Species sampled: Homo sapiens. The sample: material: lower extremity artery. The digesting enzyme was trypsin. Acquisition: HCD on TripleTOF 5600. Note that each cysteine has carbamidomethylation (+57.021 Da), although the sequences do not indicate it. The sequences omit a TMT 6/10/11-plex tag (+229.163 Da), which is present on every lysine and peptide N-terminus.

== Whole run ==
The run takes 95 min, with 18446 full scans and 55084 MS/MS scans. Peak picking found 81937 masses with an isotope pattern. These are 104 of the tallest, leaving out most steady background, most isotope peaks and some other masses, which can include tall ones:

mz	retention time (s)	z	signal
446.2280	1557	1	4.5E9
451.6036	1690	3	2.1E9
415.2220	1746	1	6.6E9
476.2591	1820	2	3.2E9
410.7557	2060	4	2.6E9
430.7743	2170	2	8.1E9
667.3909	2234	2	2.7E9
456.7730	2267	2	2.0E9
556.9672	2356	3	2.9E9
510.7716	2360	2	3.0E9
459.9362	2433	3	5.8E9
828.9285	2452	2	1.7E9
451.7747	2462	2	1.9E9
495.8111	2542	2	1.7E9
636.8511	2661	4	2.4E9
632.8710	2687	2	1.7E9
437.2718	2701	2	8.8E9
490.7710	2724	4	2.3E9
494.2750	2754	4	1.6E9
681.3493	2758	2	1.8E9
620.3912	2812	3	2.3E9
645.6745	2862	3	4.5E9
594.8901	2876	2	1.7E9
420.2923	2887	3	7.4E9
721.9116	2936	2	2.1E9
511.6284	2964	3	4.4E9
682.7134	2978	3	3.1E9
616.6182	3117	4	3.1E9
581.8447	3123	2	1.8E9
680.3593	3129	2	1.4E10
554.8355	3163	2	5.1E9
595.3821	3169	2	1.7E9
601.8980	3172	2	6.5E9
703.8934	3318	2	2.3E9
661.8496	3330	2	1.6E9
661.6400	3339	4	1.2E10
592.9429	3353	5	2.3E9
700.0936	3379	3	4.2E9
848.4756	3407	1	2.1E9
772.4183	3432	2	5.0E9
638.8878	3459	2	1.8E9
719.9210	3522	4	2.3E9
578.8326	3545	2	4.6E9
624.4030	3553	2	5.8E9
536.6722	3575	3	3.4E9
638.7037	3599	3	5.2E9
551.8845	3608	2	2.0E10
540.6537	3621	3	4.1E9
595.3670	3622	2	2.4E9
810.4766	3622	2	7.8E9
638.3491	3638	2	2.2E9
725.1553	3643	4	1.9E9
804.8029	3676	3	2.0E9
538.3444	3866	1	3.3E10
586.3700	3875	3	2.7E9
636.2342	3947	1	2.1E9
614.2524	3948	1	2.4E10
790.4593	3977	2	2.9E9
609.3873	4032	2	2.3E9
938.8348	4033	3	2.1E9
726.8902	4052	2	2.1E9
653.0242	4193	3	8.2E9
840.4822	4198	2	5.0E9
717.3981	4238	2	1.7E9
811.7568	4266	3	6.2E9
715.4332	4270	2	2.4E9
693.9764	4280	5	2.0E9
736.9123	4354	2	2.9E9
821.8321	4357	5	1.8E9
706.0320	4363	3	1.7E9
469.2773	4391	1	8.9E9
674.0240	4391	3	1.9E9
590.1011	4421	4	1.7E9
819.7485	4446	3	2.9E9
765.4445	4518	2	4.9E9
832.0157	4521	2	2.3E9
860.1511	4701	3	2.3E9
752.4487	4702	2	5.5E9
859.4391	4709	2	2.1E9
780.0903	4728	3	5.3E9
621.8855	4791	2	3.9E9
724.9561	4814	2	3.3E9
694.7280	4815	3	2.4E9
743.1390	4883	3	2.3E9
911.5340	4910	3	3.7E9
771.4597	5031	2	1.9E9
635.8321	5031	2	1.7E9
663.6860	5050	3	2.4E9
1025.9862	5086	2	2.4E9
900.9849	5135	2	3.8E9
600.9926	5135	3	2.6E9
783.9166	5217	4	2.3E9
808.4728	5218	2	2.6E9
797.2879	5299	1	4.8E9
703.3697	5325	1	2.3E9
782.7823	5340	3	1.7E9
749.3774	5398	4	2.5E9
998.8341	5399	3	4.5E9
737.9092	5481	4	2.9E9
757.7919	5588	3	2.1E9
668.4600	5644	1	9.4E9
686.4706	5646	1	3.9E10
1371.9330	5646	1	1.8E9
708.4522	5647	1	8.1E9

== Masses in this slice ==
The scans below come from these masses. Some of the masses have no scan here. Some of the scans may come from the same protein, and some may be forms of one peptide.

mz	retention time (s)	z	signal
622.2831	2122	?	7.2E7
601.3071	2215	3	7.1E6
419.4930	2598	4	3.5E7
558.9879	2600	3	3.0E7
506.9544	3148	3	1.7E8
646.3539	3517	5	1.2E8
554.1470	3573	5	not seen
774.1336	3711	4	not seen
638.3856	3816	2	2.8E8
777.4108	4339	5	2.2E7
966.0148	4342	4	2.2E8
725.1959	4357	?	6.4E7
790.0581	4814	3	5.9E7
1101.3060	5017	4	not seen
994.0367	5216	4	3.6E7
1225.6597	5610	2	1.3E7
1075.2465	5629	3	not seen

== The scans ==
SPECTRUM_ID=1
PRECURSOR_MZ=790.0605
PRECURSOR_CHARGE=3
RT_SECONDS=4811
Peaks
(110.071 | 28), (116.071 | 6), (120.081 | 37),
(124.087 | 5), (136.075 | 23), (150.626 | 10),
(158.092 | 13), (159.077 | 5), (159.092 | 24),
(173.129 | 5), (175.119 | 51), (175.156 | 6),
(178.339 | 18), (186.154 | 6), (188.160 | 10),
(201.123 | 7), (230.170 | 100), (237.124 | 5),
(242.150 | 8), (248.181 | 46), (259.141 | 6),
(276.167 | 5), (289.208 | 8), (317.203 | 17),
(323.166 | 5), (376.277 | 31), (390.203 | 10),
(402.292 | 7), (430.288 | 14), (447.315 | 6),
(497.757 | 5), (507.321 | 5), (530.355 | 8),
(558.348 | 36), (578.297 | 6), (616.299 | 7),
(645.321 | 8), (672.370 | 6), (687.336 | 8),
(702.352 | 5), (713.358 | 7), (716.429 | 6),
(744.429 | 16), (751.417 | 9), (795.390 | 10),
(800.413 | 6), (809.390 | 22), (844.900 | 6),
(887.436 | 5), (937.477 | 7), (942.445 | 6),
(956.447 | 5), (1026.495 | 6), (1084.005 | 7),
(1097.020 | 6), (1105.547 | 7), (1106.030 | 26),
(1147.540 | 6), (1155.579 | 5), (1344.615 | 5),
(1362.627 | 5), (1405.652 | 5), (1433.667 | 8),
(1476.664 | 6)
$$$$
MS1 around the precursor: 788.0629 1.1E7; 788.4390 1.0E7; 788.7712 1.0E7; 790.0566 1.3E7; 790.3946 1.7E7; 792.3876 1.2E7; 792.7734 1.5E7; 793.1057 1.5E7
Possible peptides:
1. SLQWMAGGTFTGEALQYTR, carrying a sodium ion in place of a proton (+21.982 Da) at an undetermined site | 40%
Source protein: Collagen alpha-1(VI) chain (COL6A1, P12109), if the peptide is right
Ion assignments:
120.08 → imm(F)
136.08 → imm(Y)
158.09 → y1-NH3
159.09 → imm(W)
175.12 → y1
230.17 → intact tag
259.14 → y2-NH3
276.17 → y2
289.21 → a1
317.20 → b1
402.29 → a2
430.29 → b2
530.36 → a3
558.35 → b3
716.43 → a4
744.43 → b4
751.42 → y6
942.45 → y8-NH3
1026.50 → y18²⁺
1405.65 → y13-NH3
1476.66 → y14-NH3

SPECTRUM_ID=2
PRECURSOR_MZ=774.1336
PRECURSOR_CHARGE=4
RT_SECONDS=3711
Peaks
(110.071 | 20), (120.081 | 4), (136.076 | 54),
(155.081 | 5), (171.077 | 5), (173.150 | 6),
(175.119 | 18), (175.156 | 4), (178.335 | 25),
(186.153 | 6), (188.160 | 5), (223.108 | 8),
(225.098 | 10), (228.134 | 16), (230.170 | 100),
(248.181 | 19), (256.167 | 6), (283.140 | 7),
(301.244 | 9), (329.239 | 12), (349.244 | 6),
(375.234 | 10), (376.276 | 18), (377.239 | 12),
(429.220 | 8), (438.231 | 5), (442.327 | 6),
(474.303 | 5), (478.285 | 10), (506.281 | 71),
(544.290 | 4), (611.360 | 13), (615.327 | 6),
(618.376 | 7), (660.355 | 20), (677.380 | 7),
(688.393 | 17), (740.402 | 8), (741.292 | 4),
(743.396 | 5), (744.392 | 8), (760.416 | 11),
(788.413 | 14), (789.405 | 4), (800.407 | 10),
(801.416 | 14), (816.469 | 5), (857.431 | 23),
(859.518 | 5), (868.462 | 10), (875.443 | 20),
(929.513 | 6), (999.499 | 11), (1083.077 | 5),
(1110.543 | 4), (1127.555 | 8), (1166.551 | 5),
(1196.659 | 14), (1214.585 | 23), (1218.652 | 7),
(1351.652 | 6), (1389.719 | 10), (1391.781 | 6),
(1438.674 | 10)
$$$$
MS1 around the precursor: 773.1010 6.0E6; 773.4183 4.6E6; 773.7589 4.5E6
Possible peptides:
1. FEPGQSYAGVVQYSHSQMQEHVSLR | 99%
Source protein: Collagen alpha-1(VI) chain (COL6A1, P12109)
Ion assignments:
110.07 → imm(H)
120.08 → imm(F)
136.08 → imm(Y)
155.08 → int(PG)
175.12 → y1
225.10 → int(SH)
228.13 → int(VQ)
230.17 → intact tag
256.17 → int(GVV)
283.14 → int(PGQ)
349.24 → a1
375.23 → y3
377.24 → b1
474.30 → y4
478.29 → a2
506.28 → b2
611.36 → y5
660.36 → b4
740.40 → y6
760.42 → a5
788.41 → b5
857.43 → b6-H2O
868.46 → y7
875.44 → b6
999.50 → y8
1110.54 → y9-NH3
1127.56 → y9
1166.55 → b9
1214.59 → y10
1351.65 → y11
1438.67 → y12

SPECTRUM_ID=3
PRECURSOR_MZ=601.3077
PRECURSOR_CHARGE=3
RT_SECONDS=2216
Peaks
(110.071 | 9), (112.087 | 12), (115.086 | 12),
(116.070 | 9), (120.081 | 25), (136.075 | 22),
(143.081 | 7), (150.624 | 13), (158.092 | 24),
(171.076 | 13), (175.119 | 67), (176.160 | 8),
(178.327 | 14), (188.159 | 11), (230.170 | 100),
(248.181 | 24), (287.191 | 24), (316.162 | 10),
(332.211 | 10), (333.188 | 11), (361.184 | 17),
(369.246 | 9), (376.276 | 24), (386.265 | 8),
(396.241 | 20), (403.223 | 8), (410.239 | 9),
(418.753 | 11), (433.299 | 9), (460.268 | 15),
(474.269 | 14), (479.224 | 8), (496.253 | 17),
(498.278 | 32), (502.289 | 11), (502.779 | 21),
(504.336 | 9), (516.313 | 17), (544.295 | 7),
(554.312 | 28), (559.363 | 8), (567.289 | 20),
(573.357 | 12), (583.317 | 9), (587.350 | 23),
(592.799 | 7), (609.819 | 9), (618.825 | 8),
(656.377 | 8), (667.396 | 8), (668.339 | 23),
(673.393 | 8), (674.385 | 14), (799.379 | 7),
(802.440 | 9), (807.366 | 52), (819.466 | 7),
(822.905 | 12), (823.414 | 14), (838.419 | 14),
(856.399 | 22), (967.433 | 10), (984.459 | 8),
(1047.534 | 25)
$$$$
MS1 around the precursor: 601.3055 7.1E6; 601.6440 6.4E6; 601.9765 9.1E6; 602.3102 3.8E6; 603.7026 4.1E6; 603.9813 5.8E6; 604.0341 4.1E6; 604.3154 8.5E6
Possible peptides:
1. GPP[+15.9949]GLRGDP[+15.9949]GFEGER | 60%
Source protein: Collagen alpha-1(VI) chain (COL6A1, P12109), if the peptide is right
Ion assignments:
112.09 → imm(R-NH3)
120.08 → imm(F)
158.09 → y1-NH3
175.12 → y1
230.17 → intact tag
287.19 → b1
361.18 → y3
498.28 → b8²⁺
554.31 → b4
583.32 → b10²⁺
667.40 → b5
807.37 → y7

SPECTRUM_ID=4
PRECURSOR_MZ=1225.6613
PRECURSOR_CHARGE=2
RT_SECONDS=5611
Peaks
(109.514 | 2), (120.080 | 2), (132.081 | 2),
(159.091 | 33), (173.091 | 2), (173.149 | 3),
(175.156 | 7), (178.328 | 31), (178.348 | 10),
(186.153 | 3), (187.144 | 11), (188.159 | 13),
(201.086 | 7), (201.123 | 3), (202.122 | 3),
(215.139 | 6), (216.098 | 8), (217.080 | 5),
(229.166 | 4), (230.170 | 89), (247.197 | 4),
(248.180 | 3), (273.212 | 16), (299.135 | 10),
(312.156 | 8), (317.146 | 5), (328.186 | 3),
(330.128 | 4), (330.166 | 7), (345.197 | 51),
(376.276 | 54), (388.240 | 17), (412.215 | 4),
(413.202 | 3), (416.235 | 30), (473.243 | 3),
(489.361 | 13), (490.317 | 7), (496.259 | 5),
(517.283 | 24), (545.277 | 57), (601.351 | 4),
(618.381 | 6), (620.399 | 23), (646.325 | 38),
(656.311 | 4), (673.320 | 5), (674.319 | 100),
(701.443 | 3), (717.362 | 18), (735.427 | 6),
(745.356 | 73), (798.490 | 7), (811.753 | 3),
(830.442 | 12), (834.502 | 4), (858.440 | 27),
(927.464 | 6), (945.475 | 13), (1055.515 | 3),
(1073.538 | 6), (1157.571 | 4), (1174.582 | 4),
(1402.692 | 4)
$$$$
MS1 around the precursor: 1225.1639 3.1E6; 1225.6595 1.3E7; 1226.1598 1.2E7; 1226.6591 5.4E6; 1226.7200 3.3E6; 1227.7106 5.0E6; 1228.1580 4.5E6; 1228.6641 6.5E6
Possible peptides:
1. DAEEAISQTIDTIVDMIK | 99%
Source protein: Collagen alpha-1(VI) chain (COL6A1, P12109)
Ion assignments:
173.09 → int(AE-CO)
187.14 → int(TI-CO)
201.09 → int(AE)
201.12 → int(IS)
215.14 → int(TI)
216.10 → int(SQ)
217.08 → int(DT)
230.17 → intact tag
299.14 → int(SQT-H2O)
312.16 → int(TID-H2O)
317.15 → int(SQT)
328.19 → int(IVD)
330.13 → int(AEE)
330.17 → int(TID)
345.20 → b1
376.28 → y1
388.24 → a2
416.24 → b2
489.36 → y2
517.28 → a3
545.28 → b3
620.40 → y3
646.33 → a4
656.31 → b4-H2O
674.32 → b4
717.36 → a5
735.43 → y4
745.36 → b5
830.44 → a6
834.50 → y5
858.44 → b6
927.46 → b7-H2O
945.48 → b7
1055.52 → b8-H2O
1073.54 → b8
1174.58 → b9
1402.69 → b11

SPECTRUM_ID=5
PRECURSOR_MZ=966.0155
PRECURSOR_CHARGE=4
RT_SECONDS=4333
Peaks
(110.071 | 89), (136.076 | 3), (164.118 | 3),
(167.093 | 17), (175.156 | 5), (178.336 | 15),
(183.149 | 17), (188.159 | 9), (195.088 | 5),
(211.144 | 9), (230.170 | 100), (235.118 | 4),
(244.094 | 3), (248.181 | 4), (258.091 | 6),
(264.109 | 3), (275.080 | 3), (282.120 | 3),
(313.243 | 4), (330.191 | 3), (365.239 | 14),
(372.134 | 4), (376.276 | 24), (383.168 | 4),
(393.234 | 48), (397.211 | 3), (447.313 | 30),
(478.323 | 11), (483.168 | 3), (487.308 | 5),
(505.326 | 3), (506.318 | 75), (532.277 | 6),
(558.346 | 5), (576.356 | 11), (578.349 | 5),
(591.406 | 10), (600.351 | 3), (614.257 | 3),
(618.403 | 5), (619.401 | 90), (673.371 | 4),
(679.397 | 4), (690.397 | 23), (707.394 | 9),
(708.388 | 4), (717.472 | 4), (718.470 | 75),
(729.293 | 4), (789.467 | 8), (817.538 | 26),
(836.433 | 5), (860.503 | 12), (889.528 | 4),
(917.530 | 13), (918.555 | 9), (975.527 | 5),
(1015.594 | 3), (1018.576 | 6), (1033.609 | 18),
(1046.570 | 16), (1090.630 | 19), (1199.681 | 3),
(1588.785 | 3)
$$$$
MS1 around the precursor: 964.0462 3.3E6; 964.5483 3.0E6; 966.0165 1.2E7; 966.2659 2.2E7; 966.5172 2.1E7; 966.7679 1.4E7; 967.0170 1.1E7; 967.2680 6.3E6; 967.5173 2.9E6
Possible peptides:
1. YLIVVTDGHPLEGYKEPCGGLEDAVNEAK | 99%
Source protein: Collagen alpha-1(VI) chain (COL6A1, P12109)
Ion assignments:
110.07 → imm(H)
136.08 → imm(Y)
167.09 → int(GH-CO)
183.15 → int(PL-CO)
195.09 → int(GH)
211.14 → int(PL)
230.17 → intact tag
235.12 → int(HP)
244.09 → int(NE)
258.09 → int(PC)
275.08 → int(CGG)
365.24 → a1
372.13 → int(PCGG)
376.28 → y1
393.23 → b1
397.21 → int(PLEG)
447.31 → y2
478.32 → a2
487.31 → int(KE)
506.32 → b2
558.35 → y3-H2O
576.36 → y3
578.35 → int(GYK)
591.41 → a3
614.26 → int(PCGGLE)
619.40 → b3
673.37 → y4-NH3
690.40 → y4
707.39 → int(EGYK)
718.47 → b4
789.47 → y5
817.54 → b5
860.50 → y6
917.53 → int(PLEGYK)
975.53 → y7
1015.59 → b7-H2O
1033.61 → b7
1090.63 → b8
1588.79 → y13

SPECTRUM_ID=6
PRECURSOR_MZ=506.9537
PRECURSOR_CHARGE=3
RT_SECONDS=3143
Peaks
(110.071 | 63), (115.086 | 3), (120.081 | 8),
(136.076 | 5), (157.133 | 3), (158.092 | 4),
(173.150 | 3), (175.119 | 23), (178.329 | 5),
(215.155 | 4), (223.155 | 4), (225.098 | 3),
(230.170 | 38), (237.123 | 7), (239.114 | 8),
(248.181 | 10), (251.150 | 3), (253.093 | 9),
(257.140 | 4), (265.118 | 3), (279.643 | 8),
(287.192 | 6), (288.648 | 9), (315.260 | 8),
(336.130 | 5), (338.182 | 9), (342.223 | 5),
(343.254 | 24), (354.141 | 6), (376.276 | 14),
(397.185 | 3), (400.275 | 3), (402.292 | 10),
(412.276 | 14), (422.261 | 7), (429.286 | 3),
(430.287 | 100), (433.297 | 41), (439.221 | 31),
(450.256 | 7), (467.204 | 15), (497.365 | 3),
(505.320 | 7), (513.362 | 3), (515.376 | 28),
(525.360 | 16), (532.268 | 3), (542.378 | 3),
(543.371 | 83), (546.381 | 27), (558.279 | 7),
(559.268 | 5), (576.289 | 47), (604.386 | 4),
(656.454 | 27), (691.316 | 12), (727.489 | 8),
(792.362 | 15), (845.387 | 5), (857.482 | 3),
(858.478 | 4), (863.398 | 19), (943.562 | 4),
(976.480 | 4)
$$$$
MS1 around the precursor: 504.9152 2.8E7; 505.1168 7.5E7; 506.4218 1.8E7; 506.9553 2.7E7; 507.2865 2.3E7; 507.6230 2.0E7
Possible peptides:
1. LSIIATDHTYR | 99%
Source protein: Collagen alpha-1(VI) chain (COL6A1, P12109)
Ion assignments:
110.07 → imm(H)
136.08 → imm(Y)
158.09 → y1-NH3
175.12 → y1
225.10 → int(DH-CO)
230.17 → intact tag
237.12 → int(TY-CO)
239.11 → int(HT)
253.09 → int(DH)
265.12 → int(TY)
279.64 → y4-H2O²⁺
288.65 → y4²⁺
315.26 → a1
336.13 → int(TDH-H2O)
338.18 → y2
343.25 → b1
354.14 → int(TDH)
402.29 → a2
412.28 → b2-H2O
430.29 → b2
515.38 → a3
525.36 → b3-H2O
543.37 → b3
558.28 → y4-H2O
559.27 → y4-NH3
576.29 → y4
656.45 → b4
691.32 → y5
727.49 → b5
792.36 → y6
845.39 → y7-H2O
863.40 → y7
943.56 → b7
976.48 → y8

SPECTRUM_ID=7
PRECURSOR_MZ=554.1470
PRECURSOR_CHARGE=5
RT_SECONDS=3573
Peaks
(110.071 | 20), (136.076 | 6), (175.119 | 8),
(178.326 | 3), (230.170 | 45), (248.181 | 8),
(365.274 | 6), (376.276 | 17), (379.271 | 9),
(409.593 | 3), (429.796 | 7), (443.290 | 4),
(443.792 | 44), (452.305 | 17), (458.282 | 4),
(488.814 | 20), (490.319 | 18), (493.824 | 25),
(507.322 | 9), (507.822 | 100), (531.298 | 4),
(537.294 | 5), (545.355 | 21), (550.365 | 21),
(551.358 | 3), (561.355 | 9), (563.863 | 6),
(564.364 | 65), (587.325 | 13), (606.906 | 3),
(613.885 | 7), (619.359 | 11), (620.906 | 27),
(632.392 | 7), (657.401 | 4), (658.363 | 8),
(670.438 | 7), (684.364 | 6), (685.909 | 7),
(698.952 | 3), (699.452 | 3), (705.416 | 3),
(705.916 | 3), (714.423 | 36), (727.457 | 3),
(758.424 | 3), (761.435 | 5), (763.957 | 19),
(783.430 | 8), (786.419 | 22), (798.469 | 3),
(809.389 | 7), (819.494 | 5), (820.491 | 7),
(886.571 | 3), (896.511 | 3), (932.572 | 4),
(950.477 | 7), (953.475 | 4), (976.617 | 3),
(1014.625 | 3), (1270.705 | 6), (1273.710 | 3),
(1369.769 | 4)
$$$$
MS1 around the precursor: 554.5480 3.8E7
Possible peptides:
1. KGLEQLLVGGSHLKENK | 99%
Source protein: Collagen alpha-1(VI) chain (COL6A1, P12109)
Ion assignments:
110.07 → imm(H)
230.17 → intact tag
376.28 → y1
379.27 → b3²⁺
409.59 → y6³⁺
443.79 → b4²⁺
488.81 → y4²⁺
490.32 → y2
507.82 → b5²⁺
545.36 → y5²⁺
564.36 → b6²⁺
613.89 → y6²⁺
619.36 → y3
620.91 → b7²⁺
657.40 → y7²⁺
670.44 → b8²⁺
685.91 → y8²⁺
698.95 → b9²⁺
699.45 → b9²⁺ isotope
705.42 → y9-H2O²⁺
705.92 → y9-H2O²⁺ isotope
714.42 → y9²⁺
727.46 → b10²⁺
763.96 → y10²⁺
820.49 → y11²⁺
886.57 → b4
976.62 → y4

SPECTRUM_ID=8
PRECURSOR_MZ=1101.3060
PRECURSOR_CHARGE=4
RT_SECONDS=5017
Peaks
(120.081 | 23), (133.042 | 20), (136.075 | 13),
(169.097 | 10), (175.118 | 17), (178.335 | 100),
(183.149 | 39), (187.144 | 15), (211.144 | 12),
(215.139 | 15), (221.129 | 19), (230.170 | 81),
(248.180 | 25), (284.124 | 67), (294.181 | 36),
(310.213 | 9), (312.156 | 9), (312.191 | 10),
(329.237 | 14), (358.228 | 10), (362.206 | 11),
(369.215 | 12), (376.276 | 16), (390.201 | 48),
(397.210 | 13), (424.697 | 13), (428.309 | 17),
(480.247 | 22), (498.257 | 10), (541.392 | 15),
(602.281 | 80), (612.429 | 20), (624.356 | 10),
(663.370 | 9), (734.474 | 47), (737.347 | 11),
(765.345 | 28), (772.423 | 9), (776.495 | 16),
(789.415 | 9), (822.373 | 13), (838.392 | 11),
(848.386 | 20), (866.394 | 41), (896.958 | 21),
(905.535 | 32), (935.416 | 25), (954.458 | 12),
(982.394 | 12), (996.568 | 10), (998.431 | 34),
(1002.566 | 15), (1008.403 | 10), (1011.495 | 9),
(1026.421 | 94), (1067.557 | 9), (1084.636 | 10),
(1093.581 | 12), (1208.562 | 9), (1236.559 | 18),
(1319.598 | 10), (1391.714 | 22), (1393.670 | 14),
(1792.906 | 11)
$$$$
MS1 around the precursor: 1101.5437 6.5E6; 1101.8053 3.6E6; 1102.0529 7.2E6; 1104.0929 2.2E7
Possible peptides:
1. CPDYTCPITFSSPADITILLDGSASVGSHNFDTTKR | 90%
Source protein: Collagen alpha-1(VI) chain (COL6A1, P12109)
Ion assignments:
120.08 → imm(F)
133.04 → imm(C(cam))
136.08 → imm(Y)
175.12 → y1
230.17 → intact tag
284.12 → int(PAD)
294.18 → int(PIT-H2O)
312.19 → int(PIT)
362.21 → a1
390.20 → b1
397.21 → int(PADI)
498.26 → int(PADIT)
602.28 → b3
734.47 → y4
737.35 → a4
765.35 → b4
789.42 → y12²⁺
838.39 → a5
848.39 → b5-H2O
866.39 → b5
896.96 → y15²⁺
996.57 → y6
998.43 → a6
1008.40 → b6-H2O
1026.42 → b6
1067.56 → y18²⁺
1093.58 → y7-NH3
1208.56 → a8
1236.56 → b8
1319.60 → b9-H2O
1391.71 → y10
1792.91 → y15

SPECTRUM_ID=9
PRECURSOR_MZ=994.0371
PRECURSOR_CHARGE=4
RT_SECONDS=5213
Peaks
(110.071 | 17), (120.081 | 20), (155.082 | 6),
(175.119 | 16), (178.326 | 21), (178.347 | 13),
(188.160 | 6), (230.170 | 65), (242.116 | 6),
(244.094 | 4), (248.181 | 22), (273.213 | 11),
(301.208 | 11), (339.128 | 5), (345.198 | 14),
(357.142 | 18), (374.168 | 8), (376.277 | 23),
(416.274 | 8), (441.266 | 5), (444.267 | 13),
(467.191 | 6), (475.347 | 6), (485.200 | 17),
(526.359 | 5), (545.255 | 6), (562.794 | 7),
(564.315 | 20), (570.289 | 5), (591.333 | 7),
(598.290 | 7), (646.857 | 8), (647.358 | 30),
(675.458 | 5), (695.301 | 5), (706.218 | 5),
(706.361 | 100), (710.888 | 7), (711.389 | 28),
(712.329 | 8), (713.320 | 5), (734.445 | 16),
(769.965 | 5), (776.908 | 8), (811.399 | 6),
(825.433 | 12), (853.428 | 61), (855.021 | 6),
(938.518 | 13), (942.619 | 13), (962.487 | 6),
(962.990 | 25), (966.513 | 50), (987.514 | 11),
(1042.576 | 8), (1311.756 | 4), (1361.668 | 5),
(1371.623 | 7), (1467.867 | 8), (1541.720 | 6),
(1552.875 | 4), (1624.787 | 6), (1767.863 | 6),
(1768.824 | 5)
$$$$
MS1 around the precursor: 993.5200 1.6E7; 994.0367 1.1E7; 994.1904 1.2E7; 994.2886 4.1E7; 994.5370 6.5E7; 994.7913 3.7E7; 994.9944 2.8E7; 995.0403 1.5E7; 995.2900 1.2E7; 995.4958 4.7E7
Possible peptides:
1. DVFDFIPGSDQLNVISCQGLAPSQGRPGLSLVK | 90%
Source protein: Collagen alpha-1(VI) chain (COL6A1, P12109)
Ion assignments:
120.08 → imm(F)
155.08 → int(PG)
230.17 → intact tag
244.09 → int(DQ)
345.20 → b1
357.14 → int(PGSD)
376.28 → y1
416.27 → a2
444.27 → b2
475.35 → y2
485.20 → int(PGSDQ)
591.33 → b3
675.46 → y4
706.36 → b4
734.45 → y12²⁺
769.97 → y13²⁺
825.43 → a5
853.43 → b5
855.02 → y15²⁺
938.52 → a6
942.62 → y7
966.51 → b6
1042.58 → y18²⁺

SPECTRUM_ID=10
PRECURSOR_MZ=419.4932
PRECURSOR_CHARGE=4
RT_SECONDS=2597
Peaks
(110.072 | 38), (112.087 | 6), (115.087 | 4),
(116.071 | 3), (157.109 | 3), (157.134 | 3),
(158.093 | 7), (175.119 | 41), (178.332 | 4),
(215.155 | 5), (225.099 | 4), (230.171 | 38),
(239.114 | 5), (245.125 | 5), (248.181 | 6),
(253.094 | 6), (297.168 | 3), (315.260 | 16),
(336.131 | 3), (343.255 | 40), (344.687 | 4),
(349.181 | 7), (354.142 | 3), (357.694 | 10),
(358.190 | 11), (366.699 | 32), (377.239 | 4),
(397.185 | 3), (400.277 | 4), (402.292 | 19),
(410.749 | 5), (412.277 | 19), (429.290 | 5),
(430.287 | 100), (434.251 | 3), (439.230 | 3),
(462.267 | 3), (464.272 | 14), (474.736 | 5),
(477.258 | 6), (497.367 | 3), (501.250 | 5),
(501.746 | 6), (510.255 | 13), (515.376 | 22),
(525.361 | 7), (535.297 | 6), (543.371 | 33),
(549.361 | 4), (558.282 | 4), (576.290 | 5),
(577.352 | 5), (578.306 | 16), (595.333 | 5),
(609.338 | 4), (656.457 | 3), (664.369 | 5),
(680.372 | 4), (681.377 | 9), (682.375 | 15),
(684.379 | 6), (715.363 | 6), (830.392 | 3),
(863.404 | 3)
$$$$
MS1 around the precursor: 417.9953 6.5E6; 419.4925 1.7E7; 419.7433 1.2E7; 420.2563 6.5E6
Against scan 6, this peptide measures about 156.10 Da heavier. Shared peaks include that scan's b1, b2, b3, b4 and y1. Shifted by that mass, divided by the ion's charge: that scan's y4²⁺ to 366.70 (y5²⁺ here).
Possible peptides:
1. LSIIATDHTYRR | 99%
Source protein: Collagen alpha-1(VI) chain (COL6A1, P12109)
Ion assignments:
110.07 → imm(H)
112.09 → imm(R-NH3)
157.11 → y1-H2O
158.09 → y1-NH3
175.12 → y1
225.10 → int(DH-CO)
230.17 → intact tag
239.11 → int(HT)
253.09 → int(DH)
315.26 → a1
336.13 → int(TDH-H2O)
343.26 → b1
354.14 → int(TDH)
357.69 → y5-H2O²⁺
358.19 → y5-NH3²⁺
366.70 → y5²⁺
402.29 → a2
412.28 → b2-H2O
430.29 → b2
474.74 → y7²⁺
477.26 → y3-NH3
501.25 → y8-H2O²⁺
501.75 → y8-NH3²⁺
510.26 → y8²⁺
515.38 → a3
525.36 → b3-H2O
543.37 → b3
558.28 → y9-NH3²⁺
578.31 → y4-NH3
595.33 → y4
656.46 → b4
715.36 → y5-NH3
830.39 → y6-NH3

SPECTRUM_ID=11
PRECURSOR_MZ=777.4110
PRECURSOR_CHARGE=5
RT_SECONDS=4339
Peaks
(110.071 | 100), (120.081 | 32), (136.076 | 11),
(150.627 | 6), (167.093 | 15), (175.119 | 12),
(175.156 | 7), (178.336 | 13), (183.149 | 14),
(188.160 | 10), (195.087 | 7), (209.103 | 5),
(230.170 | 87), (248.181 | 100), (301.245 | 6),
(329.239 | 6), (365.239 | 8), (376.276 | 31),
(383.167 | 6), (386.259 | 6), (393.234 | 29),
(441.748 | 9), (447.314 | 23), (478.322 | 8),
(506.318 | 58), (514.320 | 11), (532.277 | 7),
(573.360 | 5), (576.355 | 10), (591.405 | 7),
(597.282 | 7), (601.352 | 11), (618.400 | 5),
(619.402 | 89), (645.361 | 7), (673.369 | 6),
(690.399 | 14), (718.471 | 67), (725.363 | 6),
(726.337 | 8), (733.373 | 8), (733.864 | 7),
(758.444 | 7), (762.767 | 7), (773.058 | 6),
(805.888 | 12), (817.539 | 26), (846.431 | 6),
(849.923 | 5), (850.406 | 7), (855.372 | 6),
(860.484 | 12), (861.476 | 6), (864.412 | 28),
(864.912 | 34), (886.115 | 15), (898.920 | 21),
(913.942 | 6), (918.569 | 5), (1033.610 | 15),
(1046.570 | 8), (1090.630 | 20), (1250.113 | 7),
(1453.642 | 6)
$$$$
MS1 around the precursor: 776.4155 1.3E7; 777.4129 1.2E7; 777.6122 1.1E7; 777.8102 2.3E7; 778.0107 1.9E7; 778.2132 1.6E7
Compared with scan 5, the neutral mass is about 21.99 Da heavier. Recurring here: that scan's b4, b5, b7, b8, y1, y2, y3 and y4.
Possible peptides:
1. YLIVVTDGHPLEGYKEPCGGLEDAVNEAK + a sodium ion in place of a proton (+21.982 Da) (site open) | 90%
Source protein: Collagen alpha-1(VI) chain (COL6A1, P12109)
Ion assignments:
110.07 → imm(H)
136.08 → imm(Y)
167.09 → int(GH-CO)
195.09 → int(GH)
230.17 → intact tag
365.24 → a1
376.28 → y1
393.23 → b1
447.31 → y2
478.32 → a2
506.32 → b2
576.36 → y3
591.41 → a3
619.40 → b3
673.37 → y4-NH3
690.40 → y4
718.47 → b4
773.06 → y17³⁺
805.89 → y13²⁺
817.54 → b5
886.12 → y20³⁺
1033.61 → b7
1090.63 → b8

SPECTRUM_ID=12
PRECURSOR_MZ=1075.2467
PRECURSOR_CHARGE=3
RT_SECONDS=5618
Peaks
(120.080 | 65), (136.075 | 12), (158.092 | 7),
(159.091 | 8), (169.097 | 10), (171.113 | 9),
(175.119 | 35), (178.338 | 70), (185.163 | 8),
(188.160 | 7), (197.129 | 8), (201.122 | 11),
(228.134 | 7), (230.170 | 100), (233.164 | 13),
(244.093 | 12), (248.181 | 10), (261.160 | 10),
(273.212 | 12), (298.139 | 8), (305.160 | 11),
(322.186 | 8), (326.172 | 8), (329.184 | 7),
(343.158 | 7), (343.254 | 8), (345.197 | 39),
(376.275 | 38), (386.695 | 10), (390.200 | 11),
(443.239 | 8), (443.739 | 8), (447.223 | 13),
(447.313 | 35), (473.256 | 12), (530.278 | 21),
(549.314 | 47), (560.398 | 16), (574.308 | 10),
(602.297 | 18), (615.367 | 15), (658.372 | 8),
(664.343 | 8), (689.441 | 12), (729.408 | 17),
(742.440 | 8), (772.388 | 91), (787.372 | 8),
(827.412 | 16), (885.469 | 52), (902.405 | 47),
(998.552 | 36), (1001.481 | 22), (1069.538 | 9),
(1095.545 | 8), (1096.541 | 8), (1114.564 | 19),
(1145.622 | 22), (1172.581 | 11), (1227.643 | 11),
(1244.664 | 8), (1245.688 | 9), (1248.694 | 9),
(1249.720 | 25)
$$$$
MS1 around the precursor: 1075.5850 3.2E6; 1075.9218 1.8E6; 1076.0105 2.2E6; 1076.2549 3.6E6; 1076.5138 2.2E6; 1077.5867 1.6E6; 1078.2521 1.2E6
Possible peptides:
1. CGPIDLLFVLDSSESIGLQNFEIAK | 90%
Source protein: Collagen alpha-1(VI) chain (COL6A1, P12109)
Ion assignments:
120.08 → imm(F)
230.17 → intact tag
326.17 → int(PID)
376.28 → y1
390.20 → b1
447.22 → b2
447.31 → y2
560.40 → y3
689.44 → y4
772.39 → b5
885.47 → b6
998.55 → b7
1145.62 → b8

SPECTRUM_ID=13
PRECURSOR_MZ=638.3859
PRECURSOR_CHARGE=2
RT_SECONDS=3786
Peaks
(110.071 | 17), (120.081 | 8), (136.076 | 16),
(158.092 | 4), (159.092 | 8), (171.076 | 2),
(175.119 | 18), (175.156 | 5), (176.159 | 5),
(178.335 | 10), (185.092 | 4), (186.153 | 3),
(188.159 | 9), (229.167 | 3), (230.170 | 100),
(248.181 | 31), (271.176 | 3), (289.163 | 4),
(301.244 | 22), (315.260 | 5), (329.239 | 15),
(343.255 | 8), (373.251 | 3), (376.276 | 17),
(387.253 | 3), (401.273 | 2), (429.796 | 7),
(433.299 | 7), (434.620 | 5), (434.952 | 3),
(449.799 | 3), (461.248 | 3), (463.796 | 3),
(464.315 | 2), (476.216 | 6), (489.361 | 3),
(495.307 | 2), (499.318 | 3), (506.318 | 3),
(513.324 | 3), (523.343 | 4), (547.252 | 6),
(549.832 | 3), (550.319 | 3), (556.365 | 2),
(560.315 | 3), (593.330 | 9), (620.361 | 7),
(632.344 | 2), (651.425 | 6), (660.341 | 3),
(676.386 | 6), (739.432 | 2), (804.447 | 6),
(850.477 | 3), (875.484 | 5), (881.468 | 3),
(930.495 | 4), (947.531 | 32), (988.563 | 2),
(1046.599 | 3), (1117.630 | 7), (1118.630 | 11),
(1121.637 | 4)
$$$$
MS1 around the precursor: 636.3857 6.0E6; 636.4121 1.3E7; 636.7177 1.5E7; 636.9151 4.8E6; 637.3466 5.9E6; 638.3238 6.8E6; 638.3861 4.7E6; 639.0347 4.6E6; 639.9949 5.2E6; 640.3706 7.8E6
Possible peptides:
1. VPSYQALLR | 99%
Source protein: Collagen alpha-1(VI) chain (COL6A1, P12109)
Ion assignments:
136.08 → imm(Y)
158.09 → y1-NH3
175.12 → y1
230.17 → intact tag
271.18 → y2-NH3
301.24 → a1
329.24 → b1
476.22 → int(PSYQ)
495.31 → b3-H2O
513.32 → b3
547.25 → int(PSYQA)
676.39 → b4
804.45 → b5
850.48 → y7
875.48 → b6
930.50 → y8-NH3
947.53 → y8
988.56 → b7

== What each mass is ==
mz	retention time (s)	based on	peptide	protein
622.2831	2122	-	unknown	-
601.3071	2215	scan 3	GPP[+15.9949]GLRGDP[+15.9949]GFEGER (uncertain)	COL6A1, if the peptide is right
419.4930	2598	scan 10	LSIIATDHTYRR	COL6A1
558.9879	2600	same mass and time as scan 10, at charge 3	LSIIATDHTYRR	COL6A1
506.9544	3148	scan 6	LSIIATDHTYR	COL6A1
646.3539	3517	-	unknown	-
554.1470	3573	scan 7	KGLEQLLVGGSHLKENK	COL6A1
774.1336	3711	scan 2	FEPGQSYAGVVQYSHSQMQEHVSLR	COL6A1
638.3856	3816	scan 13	VPSYQALLR	COL6A1
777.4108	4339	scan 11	YLIVVTDGHPLEGYKEPCGGLEDAVNEAK with a sodium ion in place of a proton (+21.982 Da); the site is not settled	COL6A1
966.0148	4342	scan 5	YLIVVTDGHPLEGYKEPCGGLEDAVNEAK	COL6A1
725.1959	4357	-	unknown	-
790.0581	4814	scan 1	SLQWMAGGTFTGEALQYTR, carrying a sodium ion in place of a proton (+21.982 Da) at an undetermined site (only a guess)	COL6A1, if the peptide is right
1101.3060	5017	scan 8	CPDYTCPITFSSPADITILLDGSASVGSHNFDTTKR	COL6A1
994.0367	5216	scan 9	DVFDFIPGSDQLNVISCQGLAPSQGRPGLSLVK	COL6A1
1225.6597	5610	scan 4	DAEEAISQTIDTIVDMIK	COL6A1
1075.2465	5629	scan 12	CGPIDLLFVLDSSESIGLQNFEIAK	COL6A1

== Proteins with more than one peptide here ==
- Scans 2, 4, 5, 6, 7, 8, 9, 10, 11, 12 and 13: 10 peptides of Collagen alpha-1(VI) chain (COL6A1, P12109). These scans cover residues 135-180, 200-211, 223-240, 611-635, 653-677, 758-790, 815-850 and 1006-1014 of its 1028 residues. Scans 1 and 3 may belong here too.